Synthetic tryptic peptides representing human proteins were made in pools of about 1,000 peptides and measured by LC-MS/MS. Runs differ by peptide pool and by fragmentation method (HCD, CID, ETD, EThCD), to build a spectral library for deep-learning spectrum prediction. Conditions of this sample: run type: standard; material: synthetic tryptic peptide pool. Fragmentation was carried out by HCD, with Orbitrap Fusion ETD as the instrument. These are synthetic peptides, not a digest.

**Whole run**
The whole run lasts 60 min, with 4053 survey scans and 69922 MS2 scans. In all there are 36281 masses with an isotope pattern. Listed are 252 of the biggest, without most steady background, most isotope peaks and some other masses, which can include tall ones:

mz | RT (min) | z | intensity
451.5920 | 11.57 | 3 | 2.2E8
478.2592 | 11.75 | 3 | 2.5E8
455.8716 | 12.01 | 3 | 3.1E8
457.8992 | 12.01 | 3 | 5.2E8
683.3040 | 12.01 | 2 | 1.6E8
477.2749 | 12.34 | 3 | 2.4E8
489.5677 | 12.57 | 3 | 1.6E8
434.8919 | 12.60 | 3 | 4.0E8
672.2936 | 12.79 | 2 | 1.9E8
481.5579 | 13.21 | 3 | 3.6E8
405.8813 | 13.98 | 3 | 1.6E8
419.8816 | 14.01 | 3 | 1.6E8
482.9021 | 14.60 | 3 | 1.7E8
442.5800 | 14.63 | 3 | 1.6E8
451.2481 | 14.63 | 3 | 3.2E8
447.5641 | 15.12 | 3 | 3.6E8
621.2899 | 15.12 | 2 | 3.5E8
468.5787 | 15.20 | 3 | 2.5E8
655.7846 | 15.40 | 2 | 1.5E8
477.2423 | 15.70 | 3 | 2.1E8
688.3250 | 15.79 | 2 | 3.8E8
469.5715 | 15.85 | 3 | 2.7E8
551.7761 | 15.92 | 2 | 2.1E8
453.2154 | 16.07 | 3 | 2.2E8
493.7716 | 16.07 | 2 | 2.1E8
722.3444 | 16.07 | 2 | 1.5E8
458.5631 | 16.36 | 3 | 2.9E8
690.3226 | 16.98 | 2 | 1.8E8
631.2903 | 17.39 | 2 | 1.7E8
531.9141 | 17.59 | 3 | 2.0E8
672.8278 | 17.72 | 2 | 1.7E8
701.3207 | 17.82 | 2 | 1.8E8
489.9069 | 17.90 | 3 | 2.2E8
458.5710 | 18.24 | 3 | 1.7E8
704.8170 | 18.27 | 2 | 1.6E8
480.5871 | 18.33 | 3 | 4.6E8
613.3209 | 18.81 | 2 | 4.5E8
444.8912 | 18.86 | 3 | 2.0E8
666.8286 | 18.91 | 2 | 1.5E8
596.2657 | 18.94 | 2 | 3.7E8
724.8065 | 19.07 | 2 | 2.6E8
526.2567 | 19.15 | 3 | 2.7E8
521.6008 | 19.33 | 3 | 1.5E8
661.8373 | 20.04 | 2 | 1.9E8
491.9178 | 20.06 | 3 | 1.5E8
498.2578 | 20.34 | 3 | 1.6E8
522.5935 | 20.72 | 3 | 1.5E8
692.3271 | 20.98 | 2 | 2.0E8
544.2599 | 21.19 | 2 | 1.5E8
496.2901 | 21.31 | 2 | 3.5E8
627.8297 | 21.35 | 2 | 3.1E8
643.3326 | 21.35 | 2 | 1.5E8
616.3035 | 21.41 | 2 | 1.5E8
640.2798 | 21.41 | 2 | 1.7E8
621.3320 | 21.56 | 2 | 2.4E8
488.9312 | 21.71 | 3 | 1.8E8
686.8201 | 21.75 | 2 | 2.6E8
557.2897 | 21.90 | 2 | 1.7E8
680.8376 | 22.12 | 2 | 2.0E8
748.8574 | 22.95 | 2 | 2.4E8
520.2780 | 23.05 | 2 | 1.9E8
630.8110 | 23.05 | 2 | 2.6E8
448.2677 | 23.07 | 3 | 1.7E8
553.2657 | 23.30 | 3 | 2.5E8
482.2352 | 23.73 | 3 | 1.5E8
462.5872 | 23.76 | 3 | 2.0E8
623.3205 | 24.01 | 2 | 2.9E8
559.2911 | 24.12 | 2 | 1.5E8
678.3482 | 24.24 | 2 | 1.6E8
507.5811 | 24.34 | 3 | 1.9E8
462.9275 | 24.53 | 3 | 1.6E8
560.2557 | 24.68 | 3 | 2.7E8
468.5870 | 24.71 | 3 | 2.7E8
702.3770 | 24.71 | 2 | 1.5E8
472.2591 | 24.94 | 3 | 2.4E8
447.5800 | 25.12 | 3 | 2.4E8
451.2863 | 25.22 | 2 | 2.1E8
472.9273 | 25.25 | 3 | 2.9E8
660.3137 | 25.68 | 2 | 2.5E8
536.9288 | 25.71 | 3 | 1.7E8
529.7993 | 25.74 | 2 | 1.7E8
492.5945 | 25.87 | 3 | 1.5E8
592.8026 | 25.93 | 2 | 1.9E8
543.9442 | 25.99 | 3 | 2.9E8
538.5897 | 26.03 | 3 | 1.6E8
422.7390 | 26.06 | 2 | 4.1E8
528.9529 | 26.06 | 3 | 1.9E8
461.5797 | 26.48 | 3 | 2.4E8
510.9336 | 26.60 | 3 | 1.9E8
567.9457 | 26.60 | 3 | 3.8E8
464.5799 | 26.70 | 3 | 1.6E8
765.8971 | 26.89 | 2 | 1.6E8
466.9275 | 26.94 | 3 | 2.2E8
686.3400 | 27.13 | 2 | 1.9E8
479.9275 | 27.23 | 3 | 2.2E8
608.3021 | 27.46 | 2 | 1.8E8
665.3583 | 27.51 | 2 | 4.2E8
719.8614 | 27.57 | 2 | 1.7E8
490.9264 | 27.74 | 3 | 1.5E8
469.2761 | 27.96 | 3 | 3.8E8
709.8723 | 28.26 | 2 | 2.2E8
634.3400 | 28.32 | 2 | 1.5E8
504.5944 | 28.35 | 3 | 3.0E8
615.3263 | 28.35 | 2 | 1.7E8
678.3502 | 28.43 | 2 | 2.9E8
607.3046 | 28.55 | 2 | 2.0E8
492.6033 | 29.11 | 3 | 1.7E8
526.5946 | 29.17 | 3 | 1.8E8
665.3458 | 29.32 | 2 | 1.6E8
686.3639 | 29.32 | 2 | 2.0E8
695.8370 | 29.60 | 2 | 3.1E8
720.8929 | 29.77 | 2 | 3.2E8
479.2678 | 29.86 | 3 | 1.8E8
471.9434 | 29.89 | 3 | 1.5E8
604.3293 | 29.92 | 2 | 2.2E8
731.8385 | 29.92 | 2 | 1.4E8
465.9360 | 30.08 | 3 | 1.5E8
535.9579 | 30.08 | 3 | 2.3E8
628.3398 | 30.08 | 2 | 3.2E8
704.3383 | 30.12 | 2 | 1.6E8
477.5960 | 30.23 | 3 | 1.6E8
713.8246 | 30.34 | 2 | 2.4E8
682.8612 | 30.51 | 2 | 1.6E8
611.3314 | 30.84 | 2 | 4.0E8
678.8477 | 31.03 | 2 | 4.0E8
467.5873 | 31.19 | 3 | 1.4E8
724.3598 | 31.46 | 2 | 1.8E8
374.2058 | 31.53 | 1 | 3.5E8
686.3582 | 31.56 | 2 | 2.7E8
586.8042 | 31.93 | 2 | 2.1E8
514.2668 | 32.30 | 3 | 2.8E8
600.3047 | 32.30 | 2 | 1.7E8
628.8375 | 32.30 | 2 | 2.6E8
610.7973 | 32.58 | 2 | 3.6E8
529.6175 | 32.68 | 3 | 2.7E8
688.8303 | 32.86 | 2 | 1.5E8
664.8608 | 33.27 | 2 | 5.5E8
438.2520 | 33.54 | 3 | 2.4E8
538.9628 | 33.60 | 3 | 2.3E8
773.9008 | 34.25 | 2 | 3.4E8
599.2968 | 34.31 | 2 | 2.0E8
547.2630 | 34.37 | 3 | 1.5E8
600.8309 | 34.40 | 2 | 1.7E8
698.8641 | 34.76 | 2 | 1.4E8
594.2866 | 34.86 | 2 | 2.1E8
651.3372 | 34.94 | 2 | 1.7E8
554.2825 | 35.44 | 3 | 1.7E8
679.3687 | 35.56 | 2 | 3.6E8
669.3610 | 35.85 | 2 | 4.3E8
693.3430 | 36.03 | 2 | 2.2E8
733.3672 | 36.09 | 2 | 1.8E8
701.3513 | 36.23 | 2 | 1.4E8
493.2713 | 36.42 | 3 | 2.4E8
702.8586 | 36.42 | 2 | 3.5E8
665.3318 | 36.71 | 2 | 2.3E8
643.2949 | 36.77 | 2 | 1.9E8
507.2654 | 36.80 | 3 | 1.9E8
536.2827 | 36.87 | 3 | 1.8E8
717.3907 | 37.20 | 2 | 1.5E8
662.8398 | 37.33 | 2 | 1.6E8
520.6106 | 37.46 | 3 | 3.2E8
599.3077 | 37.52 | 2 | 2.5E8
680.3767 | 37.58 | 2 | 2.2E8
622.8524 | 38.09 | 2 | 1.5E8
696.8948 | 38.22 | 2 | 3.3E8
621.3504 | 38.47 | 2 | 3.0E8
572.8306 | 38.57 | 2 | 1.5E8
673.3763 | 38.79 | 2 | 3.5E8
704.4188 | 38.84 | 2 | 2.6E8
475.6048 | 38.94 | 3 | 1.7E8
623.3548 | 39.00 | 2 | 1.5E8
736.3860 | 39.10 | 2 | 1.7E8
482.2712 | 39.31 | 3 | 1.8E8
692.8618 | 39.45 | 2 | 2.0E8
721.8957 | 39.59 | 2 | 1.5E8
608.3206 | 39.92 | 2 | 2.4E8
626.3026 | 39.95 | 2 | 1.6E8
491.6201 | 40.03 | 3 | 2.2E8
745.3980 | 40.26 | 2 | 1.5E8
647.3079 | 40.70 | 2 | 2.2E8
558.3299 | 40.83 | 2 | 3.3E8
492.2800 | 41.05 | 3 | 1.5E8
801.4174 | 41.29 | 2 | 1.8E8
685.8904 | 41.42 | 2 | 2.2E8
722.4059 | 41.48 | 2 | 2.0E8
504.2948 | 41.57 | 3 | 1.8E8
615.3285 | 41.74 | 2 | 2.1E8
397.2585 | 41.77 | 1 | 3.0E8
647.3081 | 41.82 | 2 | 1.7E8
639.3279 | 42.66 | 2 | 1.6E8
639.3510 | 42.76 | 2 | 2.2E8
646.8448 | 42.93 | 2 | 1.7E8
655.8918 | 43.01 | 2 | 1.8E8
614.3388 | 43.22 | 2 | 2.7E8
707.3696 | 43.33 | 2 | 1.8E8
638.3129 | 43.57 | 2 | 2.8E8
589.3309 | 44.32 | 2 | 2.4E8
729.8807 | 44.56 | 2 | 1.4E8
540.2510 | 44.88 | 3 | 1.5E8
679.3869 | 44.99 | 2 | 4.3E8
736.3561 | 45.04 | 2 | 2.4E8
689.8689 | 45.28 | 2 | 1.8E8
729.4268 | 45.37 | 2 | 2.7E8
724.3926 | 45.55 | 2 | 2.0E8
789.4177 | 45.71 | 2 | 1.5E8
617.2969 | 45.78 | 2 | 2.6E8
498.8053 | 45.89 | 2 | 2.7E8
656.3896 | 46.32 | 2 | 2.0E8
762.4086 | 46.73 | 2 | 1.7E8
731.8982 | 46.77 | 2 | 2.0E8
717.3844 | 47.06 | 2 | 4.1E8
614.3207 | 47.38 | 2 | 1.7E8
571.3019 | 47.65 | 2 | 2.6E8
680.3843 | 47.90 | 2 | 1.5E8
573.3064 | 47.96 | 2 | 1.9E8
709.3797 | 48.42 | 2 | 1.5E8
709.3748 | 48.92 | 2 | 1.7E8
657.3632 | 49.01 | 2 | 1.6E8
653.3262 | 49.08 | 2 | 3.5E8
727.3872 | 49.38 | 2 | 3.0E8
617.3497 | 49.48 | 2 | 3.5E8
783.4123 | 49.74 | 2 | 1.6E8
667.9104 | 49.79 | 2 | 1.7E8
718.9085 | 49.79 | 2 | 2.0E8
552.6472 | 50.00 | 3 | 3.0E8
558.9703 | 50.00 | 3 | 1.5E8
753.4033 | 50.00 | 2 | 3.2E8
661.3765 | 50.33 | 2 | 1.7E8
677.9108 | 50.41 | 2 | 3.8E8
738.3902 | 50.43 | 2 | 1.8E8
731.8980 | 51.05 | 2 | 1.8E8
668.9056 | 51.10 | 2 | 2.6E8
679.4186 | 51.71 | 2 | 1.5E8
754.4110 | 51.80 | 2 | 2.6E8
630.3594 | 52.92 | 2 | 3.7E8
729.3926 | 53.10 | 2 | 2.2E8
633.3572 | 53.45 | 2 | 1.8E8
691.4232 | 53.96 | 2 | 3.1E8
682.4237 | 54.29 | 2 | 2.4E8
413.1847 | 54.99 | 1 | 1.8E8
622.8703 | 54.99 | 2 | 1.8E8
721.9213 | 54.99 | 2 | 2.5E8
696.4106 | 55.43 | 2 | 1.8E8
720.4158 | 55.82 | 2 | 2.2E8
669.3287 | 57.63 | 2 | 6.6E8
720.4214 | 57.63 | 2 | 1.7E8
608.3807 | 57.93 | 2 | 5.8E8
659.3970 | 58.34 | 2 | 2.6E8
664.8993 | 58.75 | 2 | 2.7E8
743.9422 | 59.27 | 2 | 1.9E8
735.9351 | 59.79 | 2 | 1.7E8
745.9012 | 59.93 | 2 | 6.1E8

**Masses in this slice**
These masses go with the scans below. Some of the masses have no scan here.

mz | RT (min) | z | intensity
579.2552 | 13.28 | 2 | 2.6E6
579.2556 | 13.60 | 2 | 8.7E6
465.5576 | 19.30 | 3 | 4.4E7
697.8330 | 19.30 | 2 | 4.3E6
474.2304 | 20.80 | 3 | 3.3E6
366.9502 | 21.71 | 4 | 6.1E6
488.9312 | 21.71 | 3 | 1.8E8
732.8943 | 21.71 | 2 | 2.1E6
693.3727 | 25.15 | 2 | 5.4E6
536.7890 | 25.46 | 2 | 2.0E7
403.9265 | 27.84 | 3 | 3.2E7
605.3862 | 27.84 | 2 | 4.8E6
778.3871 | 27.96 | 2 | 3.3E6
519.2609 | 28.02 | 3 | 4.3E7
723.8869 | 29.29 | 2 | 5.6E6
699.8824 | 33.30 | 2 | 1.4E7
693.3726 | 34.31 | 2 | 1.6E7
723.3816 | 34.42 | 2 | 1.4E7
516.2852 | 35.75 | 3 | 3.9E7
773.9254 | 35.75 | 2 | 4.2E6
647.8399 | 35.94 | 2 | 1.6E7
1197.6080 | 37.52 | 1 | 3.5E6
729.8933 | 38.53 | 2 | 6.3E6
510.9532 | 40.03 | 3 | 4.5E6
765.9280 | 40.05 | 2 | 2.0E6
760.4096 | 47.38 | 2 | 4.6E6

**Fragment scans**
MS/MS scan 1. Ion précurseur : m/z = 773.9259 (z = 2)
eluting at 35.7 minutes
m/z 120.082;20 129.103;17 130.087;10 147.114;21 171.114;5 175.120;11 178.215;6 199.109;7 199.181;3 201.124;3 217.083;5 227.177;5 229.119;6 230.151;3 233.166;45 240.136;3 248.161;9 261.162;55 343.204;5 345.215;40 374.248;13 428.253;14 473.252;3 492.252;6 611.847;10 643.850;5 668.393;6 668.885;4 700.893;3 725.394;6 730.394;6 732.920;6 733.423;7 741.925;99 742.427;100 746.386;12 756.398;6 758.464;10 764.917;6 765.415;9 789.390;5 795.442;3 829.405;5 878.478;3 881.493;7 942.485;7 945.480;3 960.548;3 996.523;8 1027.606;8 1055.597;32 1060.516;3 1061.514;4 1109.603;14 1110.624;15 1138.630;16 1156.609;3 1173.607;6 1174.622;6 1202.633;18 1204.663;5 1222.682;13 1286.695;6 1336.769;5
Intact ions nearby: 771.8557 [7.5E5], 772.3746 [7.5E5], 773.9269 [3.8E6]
Peak identities:
mz,ion
147.114,y1 +K
248.161,y2 +T
345.215,y3 +P
492.252,y4 +M[+15.9949]
789.390,y7 +PAE
945.480,y8 +R
473.252,y8(2+)
1060.516,y9 +D
1173.607,y10 +L
1286.695,y11 +I
643.850,y11(2+)
261.162,b2 +FL
374.248,b3 +I
758.464,b6 +LDR
428.253,b7(2+) +P
1055.597,b9 +AE
1202.633,b10 +M[+15.9949]
129.103,y1-H2O
130.087,y1-NH3
230.151,y2-H2O
725.394,y7-CH4SO
881.493,y8-CH4SO
996.523,y9-CH4SO
1109.603,y10-CH4SO
1222.682,y11-CH4SO
611.847,y11-CH4SO(2+)
1138.630,b10-CH4SO
233.166,a2
1027.606,a9
1174.622,a10
741.925,precursor-CH4SO(2+)
764.917,precursor-H2O(2+)
765.415,precursor-NH3(2+)
171.114,internal-PT-CO
199.109,internal-PT
199.181,internal-LI-CO
201.124,internal-LD-CO
227.177,internal-LI
229.119,internal-LD
120.082,imm F
742.427,precursor-CH4SO(2+) 13C
1110.624,y10-CH4SO 13C
Peptide: FLILDRPAEM[+15.9949]PTK
Confidence: firm, 99%
Other possibilities: none

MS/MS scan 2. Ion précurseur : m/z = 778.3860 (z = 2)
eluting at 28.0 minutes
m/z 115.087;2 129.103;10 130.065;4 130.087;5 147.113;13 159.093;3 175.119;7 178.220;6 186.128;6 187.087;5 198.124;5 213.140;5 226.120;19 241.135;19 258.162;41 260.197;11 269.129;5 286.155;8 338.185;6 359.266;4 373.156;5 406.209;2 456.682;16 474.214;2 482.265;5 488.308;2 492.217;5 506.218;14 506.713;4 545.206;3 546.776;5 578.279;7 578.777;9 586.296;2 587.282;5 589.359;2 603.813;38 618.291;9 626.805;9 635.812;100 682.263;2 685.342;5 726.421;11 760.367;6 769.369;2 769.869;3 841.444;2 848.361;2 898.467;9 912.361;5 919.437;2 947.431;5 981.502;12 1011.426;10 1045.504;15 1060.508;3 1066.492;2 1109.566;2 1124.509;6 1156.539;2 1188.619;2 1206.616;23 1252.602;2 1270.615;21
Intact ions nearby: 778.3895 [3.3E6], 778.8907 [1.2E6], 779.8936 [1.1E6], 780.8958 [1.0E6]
Peak identities:
mz,ion
147.113,y1 +K
260.197,y2 +L
359.266,y3 +V
488.308,y4 +E
589.359,y5 +T
726.421,y6 +H
841.444,y7 +D
898.467,y8 +G
1045.504,y9 +M[+15.9949]
587.282,y10(2+) +Q
1270.615,y11 +P
635.812,y11(2+)
685.342,y12(2+) +V
286.155,b2 +WV
129.103,y1-H2O
130.087,y1-NH3
981.502,y9-CH4SO
1109.566,y10-CH4SO
1156.539,y10-NH3
578.279,y10-H2O(2+)
578.777,y10-NH3(2+)
1206.616,y11-CH4SO
1252.602,y11-H2O
603.813,y11-CH4SO(2+)
626.805,y11-H2O(2+)
258.162,a2
769.869,precursor-NH3(2+)
198.124,internal-PQ-CO
226.120,internal-PQ
373.156,internal-PQM[+15.9949]
545.206,internal-PQM[+15.9949]GD
682.263,internal-PQM[+15.9949]GDH
159.093,imm W
Peptide: WVPQM[+15.9949]GDHTEVLK
Confidence: firm, 99%
Other possibilities: none

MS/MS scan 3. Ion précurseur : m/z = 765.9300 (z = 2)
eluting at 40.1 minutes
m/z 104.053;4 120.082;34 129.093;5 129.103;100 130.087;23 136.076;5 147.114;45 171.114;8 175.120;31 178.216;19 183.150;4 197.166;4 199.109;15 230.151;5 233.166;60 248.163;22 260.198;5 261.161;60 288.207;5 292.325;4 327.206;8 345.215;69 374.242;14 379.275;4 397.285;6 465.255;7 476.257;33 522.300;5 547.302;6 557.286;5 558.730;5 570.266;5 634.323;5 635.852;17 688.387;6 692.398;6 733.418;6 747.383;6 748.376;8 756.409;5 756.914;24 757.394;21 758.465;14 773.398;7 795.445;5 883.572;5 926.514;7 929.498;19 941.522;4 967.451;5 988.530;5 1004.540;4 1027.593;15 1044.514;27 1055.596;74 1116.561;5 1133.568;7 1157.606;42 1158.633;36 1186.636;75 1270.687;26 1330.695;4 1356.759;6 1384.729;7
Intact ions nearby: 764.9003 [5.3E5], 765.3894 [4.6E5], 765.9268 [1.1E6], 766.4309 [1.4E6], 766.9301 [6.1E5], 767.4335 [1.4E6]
Compared with scan 1, this peptide measures about 15.99 Da lighter. The peaks in common include that scan's b2, b3, b6, b9, y1, y2 and y3. Moved by the same mass, divided by the ion's charge: that scan's b10 to 1186.636, y4 to 476.257, y7 to 773.398, y8 to 929.498, y8(2+) to 465.255.
Peak identities:
mz,ion
147.114,y1 +K
248.163,y2 +T
345.215,y3 +P
476.257,y4 +M
773.398,y7 +PAE
929.498,y8 +R
465.255,y8(2+)
1044.514,y9 +D
1157.606,y10 +L
1270.687,y11 +I
635.852,y11(2+)
692.398,y12(2+) +L
261.161,b2 +FL
374.242,b3 +I
758.465,b6 +LDR
1055.596,b9 +PAE
1186.636,b10 +M
1384.729,b12 +PT
129.103,y1-H2O
130.087,y1-NH3
230.151,y2-H2O
327.206,y3-H2O
233.166,a2
1027.593,a9
1158.633,a10
1356.759,a12
756.914,precursor-H2O(2+)
171.114,internal-PT-CO
199.109,internal-PT
104.053,imm M
120.082,imm F
Peptide: FLILDRPAEMPTK
Confidence: firm, 99%
Other possibilities: none

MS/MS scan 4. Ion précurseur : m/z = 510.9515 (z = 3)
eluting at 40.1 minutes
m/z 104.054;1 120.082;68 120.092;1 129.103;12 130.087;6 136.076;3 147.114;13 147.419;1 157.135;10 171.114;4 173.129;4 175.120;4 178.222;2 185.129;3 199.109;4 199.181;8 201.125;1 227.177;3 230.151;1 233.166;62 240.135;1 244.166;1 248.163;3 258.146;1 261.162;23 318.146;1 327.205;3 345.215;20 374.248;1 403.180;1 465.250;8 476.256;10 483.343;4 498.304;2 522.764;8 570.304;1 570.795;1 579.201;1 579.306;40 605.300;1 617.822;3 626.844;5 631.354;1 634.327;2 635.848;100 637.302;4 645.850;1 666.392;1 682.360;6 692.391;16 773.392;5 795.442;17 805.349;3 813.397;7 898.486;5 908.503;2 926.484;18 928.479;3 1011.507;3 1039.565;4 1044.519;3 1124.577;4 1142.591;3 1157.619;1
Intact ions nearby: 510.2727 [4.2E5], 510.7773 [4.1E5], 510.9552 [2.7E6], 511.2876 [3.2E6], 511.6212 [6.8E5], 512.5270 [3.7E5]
Same neutral mass as scan 3, at another charge and at about the same time. Recurring here: scan 3's y2, y3, y4, y7, y8(2+), y9, y11(2+) and y12(2+).
Peak identities:
mz,ion
147.114,y1 +K
248.163,y2 +T
345.215,y3 +P
476.256,y4 +M
605.300,y5 +E
773.392,y7 +PA
465.250,y8(2+) +R
1044.519,y9 +D
522.764,y9(2+)
579.306,y10(2+) +L
635.848,y11(2+) +I
692.391,y12(2+) +L
261.162,b2 +FL
374.248,b3 +I
129.103,y1-H2O
130.087,y1-NH3
230.151,y2-H2O
327.205,y3-H2O
570.304,y10-H2O(2+)
570.795,y10-NH3(2+)
626.844,y11-H2O(2+)
233.166,a2
171.114,internal-PT-CO
199.109,internal-PT
199.181,internal-LI-CO
227.177,internal-LI
498.304,internal-ILDR
104.054,imm M
120.082,imm F
Peptide: FLILDRPAEMPTK
Confidence: firm, 99%
Other possibilities: none

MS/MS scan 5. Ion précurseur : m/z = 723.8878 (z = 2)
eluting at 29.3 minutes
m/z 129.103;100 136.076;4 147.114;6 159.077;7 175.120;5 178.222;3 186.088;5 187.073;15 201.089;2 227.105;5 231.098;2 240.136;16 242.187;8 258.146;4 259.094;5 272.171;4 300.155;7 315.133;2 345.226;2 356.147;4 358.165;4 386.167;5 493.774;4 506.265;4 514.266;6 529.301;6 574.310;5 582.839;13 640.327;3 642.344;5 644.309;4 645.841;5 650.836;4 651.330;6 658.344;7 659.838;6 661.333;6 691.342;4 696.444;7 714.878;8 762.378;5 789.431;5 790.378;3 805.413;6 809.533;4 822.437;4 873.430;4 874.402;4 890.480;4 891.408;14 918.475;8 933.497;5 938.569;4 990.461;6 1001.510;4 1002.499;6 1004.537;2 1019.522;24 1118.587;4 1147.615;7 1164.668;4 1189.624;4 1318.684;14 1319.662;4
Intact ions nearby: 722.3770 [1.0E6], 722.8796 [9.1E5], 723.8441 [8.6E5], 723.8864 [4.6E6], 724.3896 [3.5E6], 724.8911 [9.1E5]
Peak identities: no ion series assigned
Peptide: no reliable match

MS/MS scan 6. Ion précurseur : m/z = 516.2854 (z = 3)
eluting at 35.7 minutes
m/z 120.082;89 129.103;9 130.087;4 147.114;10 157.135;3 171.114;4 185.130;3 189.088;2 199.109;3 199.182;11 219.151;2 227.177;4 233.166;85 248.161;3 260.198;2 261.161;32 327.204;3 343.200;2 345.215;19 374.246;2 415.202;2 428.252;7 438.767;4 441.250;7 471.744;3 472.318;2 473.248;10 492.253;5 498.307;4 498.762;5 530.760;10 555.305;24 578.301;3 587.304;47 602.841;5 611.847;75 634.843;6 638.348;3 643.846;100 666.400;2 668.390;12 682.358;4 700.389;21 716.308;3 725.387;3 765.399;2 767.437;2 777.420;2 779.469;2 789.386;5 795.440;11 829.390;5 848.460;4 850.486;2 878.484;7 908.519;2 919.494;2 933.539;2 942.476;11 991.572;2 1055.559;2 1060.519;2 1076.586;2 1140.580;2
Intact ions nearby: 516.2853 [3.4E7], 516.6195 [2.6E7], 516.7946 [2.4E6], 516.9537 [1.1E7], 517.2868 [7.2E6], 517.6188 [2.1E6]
The same neutral mass as scan 1, in a different charge state and at about the same time. The peaks in common include that scan's y1, y2, y3, y4, y7, y8(2+), y9 and y11(2+).
Peak identities:
mz,ion
147.114,y1 +K
248.161,y2 +T
345.215,y3 +P
492.253,y4 +M[+15.9949]
789.386,y7 +PAE
473.248,y8(2+) +R
1060.519,y9 +D
530.760,y9(2+)
587.304,y10(2+) +L
643.846,y11(2+) +I
700.389,y12(2+) +L
261.161,b2 +FL
374.246,b3 +I
129.103,y1-H2O
130.087,y1-NH3
327.204,y3-H2O
428.252,y4-CH4SO
725.387,y7-CH4SO
441.250,y8-CH4SO(2+)
498.762,y9-CH4SO(2+)
555.305,y10-CH4SO(2+)
578.301,y10-H2O(2+)
611.847,y11-CH4SO(2+)
634.843,y11-H2O(2+)
668.390,y12-CH4SO(2+)
233.166,a2
171.114,internal-PT-CO
199.109,internal-PT
199.182,internal-LI-CO
227.177,internal-LI
498.307,internal-ILDR
120.082,imm F
Peptide: FLILDRPAEM[+15.9949]PTK
Confidence: firm, 99%
Other possibilities: none

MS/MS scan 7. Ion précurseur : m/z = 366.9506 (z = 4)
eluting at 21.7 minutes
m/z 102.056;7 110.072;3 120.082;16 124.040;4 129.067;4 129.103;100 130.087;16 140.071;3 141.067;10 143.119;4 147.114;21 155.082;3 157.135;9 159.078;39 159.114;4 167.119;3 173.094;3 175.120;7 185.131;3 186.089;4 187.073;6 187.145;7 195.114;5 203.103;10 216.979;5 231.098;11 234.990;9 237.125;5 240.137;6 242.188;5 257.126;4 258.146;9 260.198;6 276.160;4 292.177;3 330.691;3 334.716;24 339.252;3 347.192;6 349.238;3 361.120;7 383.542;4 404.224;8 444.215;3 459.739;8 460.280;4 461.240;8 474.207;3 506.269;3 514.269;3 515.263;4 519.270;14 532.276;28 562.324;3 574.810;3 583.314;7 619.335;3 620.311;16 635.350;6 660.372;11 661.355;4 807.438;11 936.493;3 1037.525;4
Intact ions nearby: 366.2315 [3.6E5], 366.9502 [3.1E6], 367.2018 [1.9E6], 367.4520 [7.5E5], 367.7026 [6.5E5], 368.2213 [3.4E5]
Peak identities:
mz,ion
147.114,y1 +K
276.160,y2 +E
347.192,y3 +A
461.240,y4 +N
532.276,y5 +A
660.372,y6 +K
330.691,y6(2+)
807.438,y7 +F
404.224,y7(2+)
936.493,y8 +E
1037.525,y9 +T
519.270,y9(2+)
583.314,y10(2+) +K
187.073,b2 +DA
129.103,y1-H2O
130.087,y1-NH3
258.146,y2-H2O
444.215,y4-NH3
514.269,y5-H2O
459.739,y8-H2O(2+)
574.810,y10-NH3(2+)
159.078,a2
157.135,internal-AL-CO
185.131,internal-AL
186.089,internal-AN
203.103,internal-TE-CO
231.098,internal-TE
242.188,internal-LK
257.126,internal-ANA
506.269,internal-KTEF
102.056,imm E
120.082,imm F
Peptide: DALKTEFKANAEK
Confidence: firm, 99%
Other possibilities: none

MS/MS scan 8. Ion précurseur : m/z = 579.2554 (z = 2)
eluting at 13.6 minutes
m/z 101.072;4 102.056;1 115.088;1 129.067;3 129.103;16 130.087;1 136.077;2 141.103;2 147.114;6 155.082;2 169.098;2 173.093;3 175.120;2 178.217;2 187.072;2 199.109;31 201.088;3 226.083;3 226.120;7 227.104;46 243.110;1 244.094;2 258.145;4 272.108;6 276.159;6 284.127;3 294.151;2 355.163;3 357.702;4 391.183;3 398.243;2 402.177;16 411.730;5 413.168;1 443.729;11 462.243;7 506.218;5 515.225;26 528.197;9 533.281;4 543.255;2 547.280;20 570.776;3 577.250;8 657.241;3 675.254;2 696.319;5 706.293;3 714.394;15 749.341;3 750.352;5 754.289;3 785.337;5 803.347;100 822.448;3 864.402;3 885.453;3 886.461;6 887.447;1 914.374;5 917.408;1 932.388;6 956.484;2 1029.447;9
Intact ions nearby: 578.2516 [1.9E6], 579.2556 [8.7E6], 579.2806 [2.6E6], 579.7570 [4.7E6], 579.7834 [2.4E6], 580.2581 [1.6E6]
Peak identities:
mz,ion
147.114,y1 +K
276.159,y2 +E
391.183,y3 +D
577.250,y5 +GE
706.293,y6 +E
803.347,y7 +P
402.177,y7(2+)
932.388,y8 +E
1029.447,y9 +P
515.225,y9(2+)
129.067,b2 +GA
226.120,b3 +P
355.163,b4 +E
129.103,y1-H2O
130.087,y1-NH3
258.145,y2-H2O
785.337,y7-H2O
914.374,y8-H2O
506.218,y9-H2O(2+)
101.072,a2
141.103,internal-AP-CO
169.098,internal-AP
187.072,internal-EG
199.109,internal-PE-CO
227.104,internal-PE
284.127,internal-PEG
413.168,internal-EPEG
528.197,internal-PEGED
657.241,internal-PEGEDE
102.056,imm E
Peptide: GAPEPEGEDEK
Confidence: firm, 99%
Other possibilities: none

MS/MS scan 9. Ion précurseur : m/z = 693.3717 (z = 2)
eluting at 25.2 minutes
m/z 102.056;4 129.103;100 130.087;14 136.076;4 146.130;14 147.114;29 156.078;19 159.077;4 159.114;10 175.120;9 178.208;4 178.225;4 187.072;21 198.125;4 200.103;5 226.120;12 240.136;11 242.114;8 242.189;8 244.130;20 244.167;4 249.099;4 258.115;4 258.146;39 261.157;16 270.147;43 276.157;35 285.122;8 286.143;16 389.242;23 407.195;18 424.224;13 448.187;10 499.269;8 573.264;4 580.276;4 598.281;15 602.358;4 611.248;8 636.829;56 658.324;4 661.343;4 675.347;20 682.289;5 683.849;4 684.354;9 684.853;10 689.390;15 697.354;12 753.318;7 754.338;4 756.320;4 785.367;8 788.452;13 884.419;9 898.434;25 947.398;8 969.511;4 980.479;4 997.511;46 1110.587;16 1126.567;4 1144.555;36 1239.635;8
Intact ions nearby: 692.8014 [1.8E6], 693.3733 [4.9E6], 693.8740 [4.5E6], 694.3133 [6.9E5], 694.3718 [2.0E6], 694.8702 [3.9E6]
Peak identities:
mz,ion
147.114,y1 +K
276.157,y2 +E
389.242,y3 +I
602.358,y5 +NV
689.390,y6 +S
788.452,y7 +V
1144.555,y11
636.829,y12(2+) +K
242.189,b2 +LK
598.281,b6
697.354,b7 +V
898.434,b9 +SN
997.511,b10 +V
1110.587,b11 +I
1239.635,b12 +E
129.103,y1-H2O
130.087,y1-NH3
258.146,y2-H2O
1126.567,y11-H2O
580.276,b6-H2O
980.479,b10-NH3
969.511,a10
684.354,precursor-H2O(2+)
684.853,precursor-NH3(2+)
244.130,internal-KD
102.056,imm E
Peptide: LKDSGD[-18.0106]VSNVIEK
Confidence: speculative, 35%
Other possibilities: LKD[-18.0106]SGDVSNVIEK [speculative, 35%]; LKDS[-18.0106]GDVSNVIEK [speculative, 20%]

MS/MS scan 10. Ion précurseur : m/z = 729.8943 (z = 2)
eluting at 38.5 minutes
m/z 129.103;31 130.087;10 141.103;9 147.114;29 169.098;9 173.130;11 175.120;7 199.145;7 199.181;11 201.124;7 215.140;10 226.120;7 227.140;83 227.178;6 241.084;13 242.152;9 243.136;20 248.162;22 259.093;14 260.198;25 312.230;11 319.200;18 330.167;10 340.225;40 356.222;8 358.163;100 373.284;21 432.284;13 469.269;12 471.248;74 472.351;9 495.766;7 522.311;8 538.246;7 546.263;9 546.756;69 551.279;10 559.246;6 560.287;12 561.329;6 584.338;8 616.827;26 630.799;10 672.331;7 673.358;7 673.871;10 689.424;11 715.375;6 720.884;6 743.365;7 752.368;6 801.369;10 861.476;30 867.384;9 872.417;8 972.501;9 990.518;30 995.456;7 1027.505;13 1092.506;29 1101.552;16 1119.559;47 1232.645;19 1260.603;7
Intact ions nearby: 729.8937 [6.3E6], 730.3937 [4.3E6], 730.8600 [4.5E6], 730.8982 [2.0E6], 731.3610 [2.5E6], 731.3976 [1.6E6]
Peak identities:
mz,ion
147.114,y1 +K
248.162,y2 +T
319.200,y3 +A
432.284,y4 +I
561.329,y5 +E
689.424,y6 +K
861.476,y8 +GD
990.518,y9 +E
495.766,y9(2+)
1119.559,y10 +E
560.287,y10(2+)
1232.645,y11 +I
616.827,y11(2+)
227.140,b2 +[+42.0106]-AI
340.225,b3 +I
469.269,b4 +E
1027.505,b9
129.103,y1-H2O
130.087,y1-NH3
972.501,y9-H2O
1101.552,y10-H2O
551.279,y10-H2O(2+)
199.145,a2
312.230,a3
720.884,precursor-H2O(2+)
199.181,internal-II-CO
215.140,internal-IE-CO
227.178,internal-II
241.084,internal-EE-H2O
243.136,internal-IE
259.093,internal-EE
356.222,internal-IIE
Peptide: [+42.0106]-AIIEEGDKEIATK
Confidence: good, 90%
Other possibilities: none

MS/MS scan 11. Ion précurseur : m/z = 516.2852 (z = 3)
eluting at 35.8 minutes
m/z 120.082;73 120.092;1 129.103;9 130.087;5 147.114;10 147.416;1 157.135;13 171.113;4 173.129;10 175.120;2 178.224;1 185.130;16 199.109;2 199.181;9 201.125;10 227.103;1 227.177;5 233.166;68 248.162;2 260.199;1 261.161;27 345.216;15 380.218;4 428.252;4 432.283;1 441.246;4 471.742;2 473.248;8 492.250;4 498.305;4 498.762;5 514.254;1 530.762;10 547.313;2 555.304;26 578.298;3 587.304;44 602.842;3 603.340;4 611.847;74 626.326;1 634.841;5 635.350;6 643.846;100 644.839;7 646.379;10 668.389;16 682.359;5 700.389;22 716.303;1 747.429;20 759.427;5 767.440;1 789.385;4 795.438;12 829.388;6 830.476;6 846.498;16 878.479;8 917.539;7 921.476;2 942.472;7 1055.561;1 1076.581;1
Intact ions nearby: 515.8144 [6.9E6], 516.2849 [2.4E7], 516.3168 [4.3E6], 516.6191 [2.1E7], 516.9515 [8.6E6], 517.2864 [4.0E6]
The same precursor as scan 6 and at about the same time. The peaks in common include scan 6's y3, y4, y7, y8(2+), y9(2+), y10(2+), y11(2+) and y12(2+).
Peak identities:
mz,ion
147.114,y1 +K
248.162,y2 +T
345.216,y3 +P
492.250,y4 +M[+15.9949]
789.385,y7 +PAE
473.248,y8(2+) +R
530.762,y9(2+) +D
587.304,y10(2+) +L
643.846,y11(2+) +I
700.389,y12(2+) +L
261.161,b2 +FL
129.103,y1-H2O
130.087,y1-NH3
428.252,y4-CH4SO
441.246,y8-CH4SO(2+)
498.762,y9-CH4SO(2+)
555.304,y10-CH4SO(2+)
578.298,y10-H2O(2+)
611.847,y11-CH4SO(2+)
634.841,y11-H2O(2+)
668.389,y12-CH4SO(2+)
233.166,a2
171.113,internal-PT-CO
199.109,internal-PT
199.181,internal-LI-CO
227.177,internal-LI
498.305,internal-ILDR
120.082,imm F
635.350,y11-H2O(2+) 13C
Peptide: FLILDRPAEM[+15.9949]PTK
Confidence: firm, 99%
Other possibilities: none

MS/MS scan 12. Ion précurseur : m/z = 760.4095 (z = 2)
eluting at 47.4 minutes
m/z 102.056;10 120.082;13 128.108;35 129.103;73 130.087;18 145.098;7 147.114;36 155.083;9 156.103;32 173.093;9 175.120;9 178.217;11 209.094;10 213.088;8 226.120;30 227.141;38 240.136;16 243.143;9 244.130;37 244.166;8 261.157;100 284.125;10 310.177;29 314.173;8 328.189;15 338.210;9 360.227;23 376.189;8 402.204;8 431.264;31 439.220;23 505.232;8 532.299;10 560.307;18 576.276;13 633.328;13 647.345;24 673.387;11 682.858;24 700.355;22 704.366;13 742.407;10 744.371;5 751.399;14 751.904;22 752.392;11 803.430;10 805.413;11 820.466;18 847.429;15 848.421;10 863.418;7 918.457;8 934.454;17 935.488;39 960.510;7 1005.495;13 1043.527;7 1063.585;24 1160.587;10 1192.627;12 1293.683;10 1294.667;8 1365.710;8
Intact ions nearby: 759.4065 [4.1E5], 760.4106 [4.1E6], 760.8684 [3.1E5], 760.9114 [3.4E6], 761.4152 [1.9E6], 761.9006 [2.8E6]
Peak identities:
mz,ion
147.114,y1 +K
261.157,y2 +N
360.227,y3 +V
431.264,y4 +A
560.307,y5 +E
673.387,y6 +L
820.466,y7 +F
935.488,y8 +D
1063.585,y9 +K
532.299,y9(2+)
1192.627,y10 +E
1293.683,y11 +T
647.345,y11(2+)
682.858,y12(2+) +A
156.103,b1 +[+42.0106]-I
227.141,b2 +A
328.189,b3 +T
700.355,b6 +EKD
847.429,b7 +F
960.510,b8 +L
1160.587,b10 +EA
129.103,y1-H2O
130.087,y1-NH3
243.143,y2-H2O
244.130,y2-NH3
803.430,y7-NH3
918.457,y8-NH3
310.177,b3-H2O
439.220,b4-H2O
128.108,a1
751.399,precursor-H2O(2+)
145.098,internal-AT-CO
155.083,internal-AT-H2O
173.093,internal-AT
314.173,internal-LEA
376.189,internal-DFL
505.232,internal-DFLE
102.056,imm E
120.082,imm F
751.904,precursor-H2O(2+) 13C
848.421,b7 13C
1294.667,y11 13C
Peptide: [+42.0106]-IATEKDFLEAVNK
Confidence: good, 90%
Other possibilities: none

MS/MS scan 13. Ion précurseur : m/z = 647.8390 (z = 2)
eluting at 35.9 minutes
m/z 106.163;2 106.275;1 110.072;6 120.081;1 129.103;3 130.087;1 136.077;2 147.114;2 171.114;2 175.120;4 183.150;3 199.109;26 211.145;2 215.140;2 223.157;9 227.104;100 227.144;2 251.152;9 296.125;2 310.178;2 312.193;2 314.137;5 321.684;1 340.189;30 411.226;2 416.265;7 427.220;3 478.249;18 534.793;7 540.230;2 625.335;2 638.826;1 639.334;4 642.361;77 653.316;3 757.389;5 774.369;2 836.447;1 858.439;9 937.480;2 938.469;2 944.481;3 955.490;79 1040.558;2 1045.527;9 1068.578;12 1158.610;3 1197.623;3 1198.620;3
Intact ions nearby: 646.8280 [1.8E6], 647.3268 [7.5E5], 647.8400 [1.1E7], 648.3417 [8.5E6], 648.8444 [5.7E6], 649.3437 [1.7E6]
Peak identities:
mz,ion
175.120,y1 +R
416.265,y4 +GAL
642.361,y6 +PE
321.684,y6(2+)
757.389,y7 +D
858.439,y8 +T
955.490,y9 +P
478.249,y9(2+)
1068.578,y10 +L
534.793,y10(2+)
1197.623,y11 +E
227.104,b2 +PE
340.189,b3 +L
653.316,b6 +PTD
625.335,y6-NH3
937.480,y9-H2O
938.469,y9-NH3
199.109,a2
312.193,a3
183.150,internal-LP-CO
211.145,internal-LP
296.125,internal-PTD-H2O
314.137,internal-PTD
427.220,internal-LPTD
540.230,internal-PTDPE
1198.620,y11 13C
Peptide: PELPTDPEGALR
Confidence: firm, 99%
Other possibilities: none

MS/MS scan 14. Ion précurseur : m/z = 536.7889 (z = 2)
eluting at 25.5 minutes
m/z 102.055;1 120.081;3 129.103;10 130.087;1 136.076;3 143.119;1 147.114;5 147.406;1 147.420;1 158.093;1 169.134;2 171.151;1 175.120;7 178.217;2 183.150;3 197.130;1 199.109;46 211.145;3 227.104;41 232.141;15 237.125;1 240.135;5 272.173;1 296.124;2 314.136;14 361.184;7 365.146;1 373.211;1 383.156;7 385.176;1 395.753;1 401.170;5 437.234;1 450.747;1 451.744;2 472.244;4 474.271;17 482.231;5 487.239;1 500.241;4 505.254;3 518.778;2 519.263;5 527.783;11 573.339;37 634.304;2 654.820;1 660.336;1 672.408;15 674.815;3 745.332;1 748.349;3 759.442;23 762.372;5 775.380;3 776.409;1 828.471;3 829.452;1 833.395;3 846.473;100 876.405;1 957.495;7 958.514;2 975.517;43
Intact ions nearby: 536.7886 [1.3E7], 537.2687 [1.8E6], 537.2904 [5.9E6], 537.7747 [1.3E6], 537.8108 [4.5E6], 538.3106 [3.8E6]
Peak identities:
mz,ion
175.120,y1 +R
232.141,y2 +G
361.184,y3 +E
474.271,y4 +L
573.339,y5 +V
672.408,y6 +V
759.442,y7 +S
846.473,y8 +S
975.517,y9 +E
227.104,b2 +PE
314.136,b3 +S
401.170,b4 +S
500.241,b5 +V
158.093,y1-NH3
829.452,y8-NH3
296.124,b3-H2O
383.156,b4-H2O
482.231,b5-H2O
199.109,a2
472.244,a5
527.783,precursor-H2O(2+)
373.211,internal-SSVV
102.055,imm E
Peptide: PESSVVLEGR
Confidence: firm, 99%
Other possibilities: none

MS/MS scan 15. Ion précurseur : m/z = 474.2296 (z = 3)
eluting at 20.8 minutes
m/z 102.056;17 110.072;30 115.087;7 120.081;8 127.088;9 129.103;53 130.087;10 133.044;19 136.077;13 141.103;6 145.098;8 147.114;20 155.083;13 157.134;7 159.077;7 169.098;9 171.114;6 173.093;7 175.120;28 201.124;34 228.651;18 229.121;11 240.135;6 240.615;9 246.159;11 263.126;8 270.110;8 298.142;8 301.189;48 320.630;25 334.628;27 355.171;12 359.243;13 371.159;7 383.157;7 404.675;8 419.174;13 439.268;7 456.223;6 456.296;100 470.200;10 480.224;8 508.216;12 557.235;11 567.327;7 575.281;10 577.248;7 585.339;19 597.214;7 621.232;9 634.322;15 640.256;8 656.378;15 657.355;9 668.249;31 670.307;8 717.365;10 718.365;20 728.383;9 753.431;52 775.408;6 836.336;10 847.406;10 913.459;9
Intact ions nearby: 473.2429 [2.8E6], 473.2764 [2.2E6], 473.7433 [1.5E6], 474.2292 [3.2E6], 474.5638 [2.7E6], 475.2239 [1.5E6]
Peak identities:
mz,ion
175.120,y1 +R
246.159,y2 +A
359.243,y3 +L
456.296,y4 +P
228.651,y4(2+)
585.339,y5 +E
656.378,y6 +A
753.431,y7 +P
913.459,y8 +C[+57.0215]
155.083,b2 +[+26.0157]-AG
270.110,b3 +D
371.159,b4 +T
508.216,b5 +H
668.249,b6 +C[+57.0215]
334.628,b6(2+)
383.157,b7(2+) +P
836.336,b8 +A
439.268,y4-NH3
567.327,y5-H2O
127.088,a2
480.224,a5
640.256,a6
141.103,internal-PA-CO
169.098,internal-PA
298.142,internal-PAE
102.056,imm E
110.072,imm H
133.044,imm C(cam)
Peptide: [+26.0157]-AGDTHC[+57.0215]PAEPLAR
Confidence: good, 85%
Other possibilities: none

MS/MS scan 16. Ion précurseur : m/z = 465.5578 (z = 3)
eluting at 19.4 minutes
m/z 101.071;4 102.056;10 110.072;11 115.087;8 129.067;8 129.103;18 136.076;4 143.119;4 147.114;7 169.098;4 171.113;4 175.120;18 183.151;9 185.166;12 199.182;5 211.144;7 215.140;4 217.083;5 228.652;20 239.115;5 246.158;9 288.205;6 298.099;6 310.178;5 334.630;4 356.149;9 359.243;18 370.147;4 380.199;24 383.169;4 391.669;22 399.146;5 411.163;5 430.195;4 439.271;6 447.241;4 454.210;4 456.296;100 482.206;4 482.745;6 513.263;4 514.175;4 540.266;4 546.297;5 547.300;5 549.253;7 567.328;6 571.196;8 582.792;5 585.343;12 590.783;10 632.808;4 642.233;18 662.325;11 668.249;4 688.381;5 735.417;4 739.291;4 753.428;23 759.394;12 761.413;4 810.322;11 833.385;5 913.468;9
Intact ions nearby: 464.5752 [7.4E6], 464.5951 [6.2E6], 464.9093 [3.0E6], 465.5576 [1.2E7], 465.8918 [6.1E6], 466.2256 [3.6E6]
Compared with scan 15, this peptide measures about 26.02 Da lighter. The peaks in common include that scan's y1, y2, y3, y4, y4(2+), y5, y7 and y8. Shifted by that mass, divided by the ion's charge: that scan's b2 to 129.067, b5 to 482.206, b6 to 642.233, b7(2+) to 370.147, b8 to 810.322.
Peak identities:
mz,ion
175.120,y1 +R
246.158,y2 +A
359.243,y3 +L
456.296,y4 +P
228.652,y4(2+)
585.343,y5 +E
753.428,y7 +PA
913.468,y8 +C[+57.0215]
662.325,y12(2+)
129.067,b2 +AG
482.206,b5 +DTH
642.233,b6 +C[+57.0215]
739.291,b7 +P
370.147,b7(2+)
810.322,b8 +A
439.271,y4-NH3
567.328,y5-H2O
735.417,y7-H2O
101.071,a2
454.210,a5
169.098,internal-PA
183.151,internal-PL-CO
211.144,internal-PL
217.083,internal-DT
239.115,internal-TH
298.099,internal-HC[+57.0215]
399.146,internal-THC[+57.0215]
411.163,internal-GDTH
514.175,internal-DTHC[+57.0215]
102.056,imm E
110.072,imm H
Peptide: AGDTHC[+57.0215]PAEPLAR
Confidence: firm, 99%
Other possibilities: none

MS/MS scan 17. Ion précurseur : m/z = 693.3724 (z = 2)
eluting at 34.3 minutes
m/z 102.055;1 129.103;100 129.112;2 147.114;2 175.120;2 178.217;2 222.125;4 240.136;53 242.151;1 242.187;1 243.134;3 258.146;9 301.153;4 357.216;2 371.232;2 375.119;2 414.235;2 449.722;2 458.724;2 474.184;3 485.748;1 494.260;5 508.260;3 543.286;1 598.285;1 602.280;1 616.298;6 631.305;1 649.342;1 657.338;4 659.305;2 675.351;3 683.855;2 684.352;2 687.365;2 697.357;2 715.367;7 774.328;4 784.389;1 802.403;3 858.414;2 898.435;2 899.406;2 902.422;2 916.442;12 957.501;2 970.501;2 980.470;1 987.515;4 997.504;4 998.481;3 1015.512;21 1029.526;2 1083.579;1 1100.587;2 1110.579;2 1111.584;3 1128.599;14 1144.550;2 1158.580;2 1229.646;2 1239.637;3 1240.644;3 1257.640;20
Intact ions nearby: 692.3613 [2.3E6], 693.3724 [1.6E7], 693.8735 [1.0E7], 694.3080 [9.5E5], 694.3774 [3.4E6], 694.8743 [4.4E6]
Peak identities:
mz,ion
147.114,y1 +K
258.146,y2 +E[-18.0106]
371.232,y3 +I
1029.526,y10
1144.550,y11 +D
242.187,b2 +LK
357.216,b3 +D
616.298,b6 +SGD
715.367,b7 +V
802.403,b8 +S
916.442,b9 +N
458.724,b9(2+)
1015.512,b10 +V
508.260,b10(2+)
1128.599,b11 +I
1239.637,b12 +E[-18.0106]
129.103,y1-H2O
240.136,y2-H2O
598.285,b6-H2O
697.357,b7-H2O
784.389,b8-H2O
898.435,b9-H2O
899.406,b9-NH3
449.722,b9-H2O(2+)
997.504,b10-H2O
998.481,b10-NH3
1110.579,b11-H2O
1111.584,b11-NH3
687.365,a7
987.515,a10
1100.587,a11
301.153,internal-VSN
375.119,internal-DSGD
414.235,internal-SNVI
1240.644,b12 13C
Peptide: LKDSGDVSNVIE[-18.0106]K
Confidence: tentative, 50%
Other possibilities: KLDSGDVSNVIE[-18.0106]K [speculative, 20%]

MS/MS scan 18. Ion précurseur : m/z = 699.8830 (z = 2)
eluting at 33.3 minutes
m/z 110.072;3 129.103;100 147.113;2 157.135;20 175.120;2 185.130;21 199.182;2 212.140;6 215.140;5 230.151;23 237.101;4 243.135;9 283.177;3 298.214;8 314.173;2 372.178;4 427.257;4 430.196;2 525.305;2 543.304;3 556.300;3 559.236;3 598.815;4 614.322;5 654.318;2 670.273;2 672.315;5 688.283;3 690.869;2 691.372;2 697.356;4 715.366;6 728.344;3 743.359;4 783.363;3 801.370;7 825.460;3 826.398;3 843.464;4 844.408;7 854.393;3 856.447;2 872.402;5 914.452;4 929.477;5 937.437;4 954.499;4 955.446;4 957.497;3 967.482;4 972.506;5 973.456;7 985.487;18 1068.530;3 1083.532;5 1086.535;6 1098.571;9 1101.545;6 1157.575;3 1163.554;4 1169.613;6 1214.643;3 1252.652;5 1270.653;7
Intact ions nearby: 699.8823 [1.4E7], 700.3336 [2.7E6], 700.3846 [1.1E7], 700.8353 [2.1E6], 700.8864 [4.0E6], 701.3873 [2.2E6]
Peak identities:
mz,ion
147.113,y1 +K
230.151,y2 +T[-18.0106]
843.464,y8
972.506,y9 +E
1101.545,y10 +E
1214.643,y11 +I
185.130,b2 +AI
298.214,b3 +I
427.257,b4 +E
556.300,b5 +E
728.344,b7 +GD
856.447,b8 +K
985.487,b9 +E
1098.571,b10 +I
1169.613,b11 +A
1252.652,b12 +T[-18.0106]
129.103,y1-H2O
212.140,y2-H2O
283.177,y3-H2O
525.305,y5-H2O
825.460,y8-H2O
954.499,y9-H2O
1083.532,y10-H2O
598.815,y11-H2O(2+)
967.482,b9-H2O
157.135,a2
957.497,a9
690.869,precursor-H2O(2+)
691.372,precursor-NH3(2+)
215.140,internal-IE-CO
243.135,internal-IE
314.173,internal-EIA
372.178,internal-IEE
430.196,internal-EGDK
Peptide: AIIEEGDKEIAT[-18.0106]K
Confidence: good, 90%
Other possibilities: none

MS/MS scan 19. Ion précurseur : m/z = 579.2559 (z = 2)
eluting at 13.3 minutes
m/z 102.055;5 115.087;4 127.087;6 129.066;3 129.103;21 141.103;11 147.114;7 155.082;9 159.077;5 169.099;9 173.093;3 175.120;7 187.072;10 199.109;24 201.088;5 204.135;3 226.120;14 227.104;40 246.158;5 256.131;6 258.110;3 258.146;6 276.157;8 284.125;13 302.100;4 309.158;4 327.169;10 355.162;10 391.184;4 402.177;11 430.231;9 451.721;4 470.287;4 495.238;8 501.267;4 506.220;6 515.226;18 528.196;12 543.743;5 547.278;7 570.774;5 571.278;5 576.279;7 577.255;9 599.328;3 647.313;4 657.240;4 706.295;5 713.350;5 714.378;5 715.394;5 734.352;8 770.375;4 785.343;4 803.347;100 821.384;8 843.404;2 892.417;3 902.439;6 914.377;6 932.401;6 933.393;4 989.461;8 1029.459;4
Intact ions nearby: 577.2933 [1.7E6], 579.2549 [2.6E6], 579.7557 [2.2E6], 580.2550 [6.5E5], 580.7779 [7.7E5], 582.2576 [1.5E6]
Same precursor as scan 8 and at about the same time. Shared peaks include that scan's y2, y3, y5, y6, y7, y7(2+), y8 and y9(2+).
Peak identities:
mz,ion
147.114,y1 +K
276.157,y2 +E
391.184,y3 +D
577.255,y5 +GE
706.295,y6 +E
803.347,y7 +P
402.177,y7(2+)
932.401,y8 +E
515.226,y9(2+) +P
129.066,b2 +GA
226.120,b3 +P
355.162,b4 +E
129.103,y1-H2O
258.146,y2-H2O
785.343,y7-H2O
914.377,y8-H2O
506.220,y9-H2O(2+)
327.169,a4
284.125,internal-PEG
302.100,internal-GED
528.196,internal-PEGED
657.240,internal-PEGEDE
102.055,imm E
933.393,y8 13C
Peptide: GAPEPEGEDEK
Confidence: firm, 99%
Other possibilities: none

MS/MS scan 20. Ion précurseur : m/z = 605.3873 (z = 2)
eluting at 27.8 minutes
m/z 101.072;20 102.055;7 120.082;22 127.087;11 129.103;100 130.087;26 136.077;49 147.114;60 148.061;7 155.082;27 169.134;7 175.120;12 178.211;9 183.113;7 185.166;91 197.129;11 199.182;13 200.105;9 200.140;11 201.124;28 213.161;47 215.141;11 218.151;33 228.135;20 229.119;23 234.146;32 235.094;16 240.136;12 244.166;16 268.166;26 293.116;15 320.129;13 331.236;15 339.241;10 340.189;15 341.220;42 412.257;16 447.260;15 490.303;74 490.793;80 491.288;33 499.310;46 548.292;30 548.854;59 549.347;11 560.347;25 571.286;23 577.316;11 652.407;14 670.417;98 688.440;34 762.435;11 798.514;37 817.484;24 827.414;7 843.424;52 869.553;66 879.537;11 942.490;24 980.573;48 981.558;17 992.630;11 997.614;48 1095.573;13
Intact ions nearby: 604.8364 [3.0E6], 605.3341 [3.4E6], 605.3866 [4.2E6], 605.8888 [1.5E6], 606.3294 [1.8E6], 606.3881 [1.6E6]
Peak identities:
mz,ion
147.114,y1 +K
218.151,y2 +A
331.236,y3 +I
670.417,y6 +PLE
798.514,y7 +K
869.553,y8 +A
997.614,y9 +Q
499.310,y9(2+)
213.161,b2 +IV
341.220,b3 +Q
412.257,b4 +A
879.537,b8
992.630,b9 +I
129.103,y1-H2O
130.087,y1-NH3
200.140,y2-H2O
201.124,y2-NH3
652.407,y6-H2O
980.573,y9-NH3
490.303,y9-H2O(2+)
490.793,y9-NH3(2+)
185.166,a2
200.105,internal-QA
228.135,internal-VQ
339.241,internal-KPL
340.189,internal-PLE
101.072,imm Q
102.055,imm E
491.288,y9-NH3(2+) 13C
Peptide: IVQAKPLEIAK
Confidence: firm, 99%
Other possibilities: none

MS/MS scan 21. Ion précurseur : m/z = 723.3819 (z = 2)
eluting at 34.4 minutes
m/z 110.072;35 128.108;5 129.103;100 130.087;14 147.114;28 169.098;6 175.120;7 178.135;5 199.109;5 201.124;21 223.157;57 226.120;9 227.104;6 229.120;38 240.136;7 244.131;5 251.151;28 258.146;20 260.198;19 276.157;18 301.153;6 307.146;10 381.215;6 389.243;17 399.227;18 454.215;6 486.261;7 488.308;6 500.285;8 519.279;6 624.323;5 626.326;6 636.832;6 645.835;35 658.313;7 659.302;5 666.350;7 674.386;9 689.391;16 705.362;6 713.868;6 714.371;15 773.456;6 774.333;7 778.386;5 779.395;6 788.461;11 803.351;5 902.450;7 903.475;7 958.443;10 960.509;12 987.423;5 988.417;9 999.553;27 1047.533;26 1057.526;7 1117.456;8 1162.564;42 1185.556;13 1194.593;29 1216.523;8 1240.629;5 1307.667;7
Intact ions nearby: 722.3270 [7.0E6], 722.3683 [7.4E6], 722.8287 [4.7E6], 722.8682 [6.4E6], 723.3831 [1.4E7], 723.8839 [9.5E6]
Peak identities:
mz,ion
147.114,y1 +K
276.157,y2 +E
389.243,y3 +I
488.308,y4 +V
689.391,y6 +SN
788.461,y7 +V
903.475,y8 +D
960.509,y9 +G
1047.533,y10 +S
1162.564,y11 +D
645.835,y12(2+) +K
399.227,b3 +[+42.0106]-LKD
486.261,b4 +S
658.313,b6 +GD
958.443,b9 +VSN
1057.526,b10 +V
129.103,y1-H2O
130.087,y1-NH3
258.146,y2-H2O
636.832,y12-H2O(2+)
381.215,b3-H2O
128.108,a1
714.371,precursor-H2O(2+)
301.153,internal-VSN
Peptide: [+42.0106]-LKDSGDVSNVIEK
Confidence: good, 90%
Other possibilities: none

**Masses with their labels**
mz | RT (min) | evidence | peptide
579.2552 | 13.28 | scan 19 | GAPEPEGEDEK
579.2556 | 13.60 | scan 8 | GAPEPEGEDEK
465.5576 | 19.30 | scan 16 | AGDTHC[+57.0215]PAEPLAR
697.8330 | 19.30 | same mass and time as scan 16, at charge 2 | AGDTHC[+57.0215]PAEPLAR
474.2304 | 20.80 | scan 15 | [+26.0157]-AGDTHC[+57.0215]PAEPLAR
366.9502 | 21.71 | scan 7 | DALKTEFKANAEK
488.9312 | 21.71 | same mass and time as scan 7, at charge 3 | DALKTEFKANAEK
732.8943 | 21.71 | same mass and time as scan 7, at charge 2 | DALKTEFKANAEK
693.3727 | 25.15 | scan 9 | LKDSGD[-18.0106]VSNVIEK (site uncertain)
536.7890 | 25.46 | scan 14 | PESSVVLEGR
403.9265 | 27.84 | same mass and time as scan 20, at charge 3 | IVQAKPLEIAK
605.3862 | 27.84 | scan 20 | IVQAKPLEIAK
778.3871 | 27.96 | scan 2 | WVPQM[+15.9949]GDHTEVLK
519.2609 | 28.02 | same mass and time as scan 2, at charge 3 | WVPQM[+15.9949]GDHTEVLK
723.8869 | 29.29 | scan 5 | unassigned
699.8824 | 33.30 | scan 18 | AIIEEGDKEIAT[-18.0106]K
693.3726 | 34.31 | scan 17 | LKDSGDVSNVIE[-18.0106]K (only a guess)
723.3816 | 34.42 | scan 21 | [+42.0106]-LKDSGDVSNVIEK
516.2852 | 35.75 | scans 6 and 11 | FLILDRPAEM[+15.9949]PTK
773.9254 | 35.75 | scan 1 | FLILDRPAEM[+15.9949]PTK
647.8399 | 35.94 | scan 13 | PELPTDPEGALR
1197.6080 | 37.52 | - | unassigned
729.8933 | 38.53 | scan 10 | [+42.0106]-AIIEEGDKEIATK
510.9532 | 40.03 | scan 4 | FLILDRPAEMPTK
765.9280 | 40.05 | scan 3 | FLILDRPAEMPTK
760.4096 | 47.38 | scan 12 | [+42.0106]-IATEKDFLEAVNK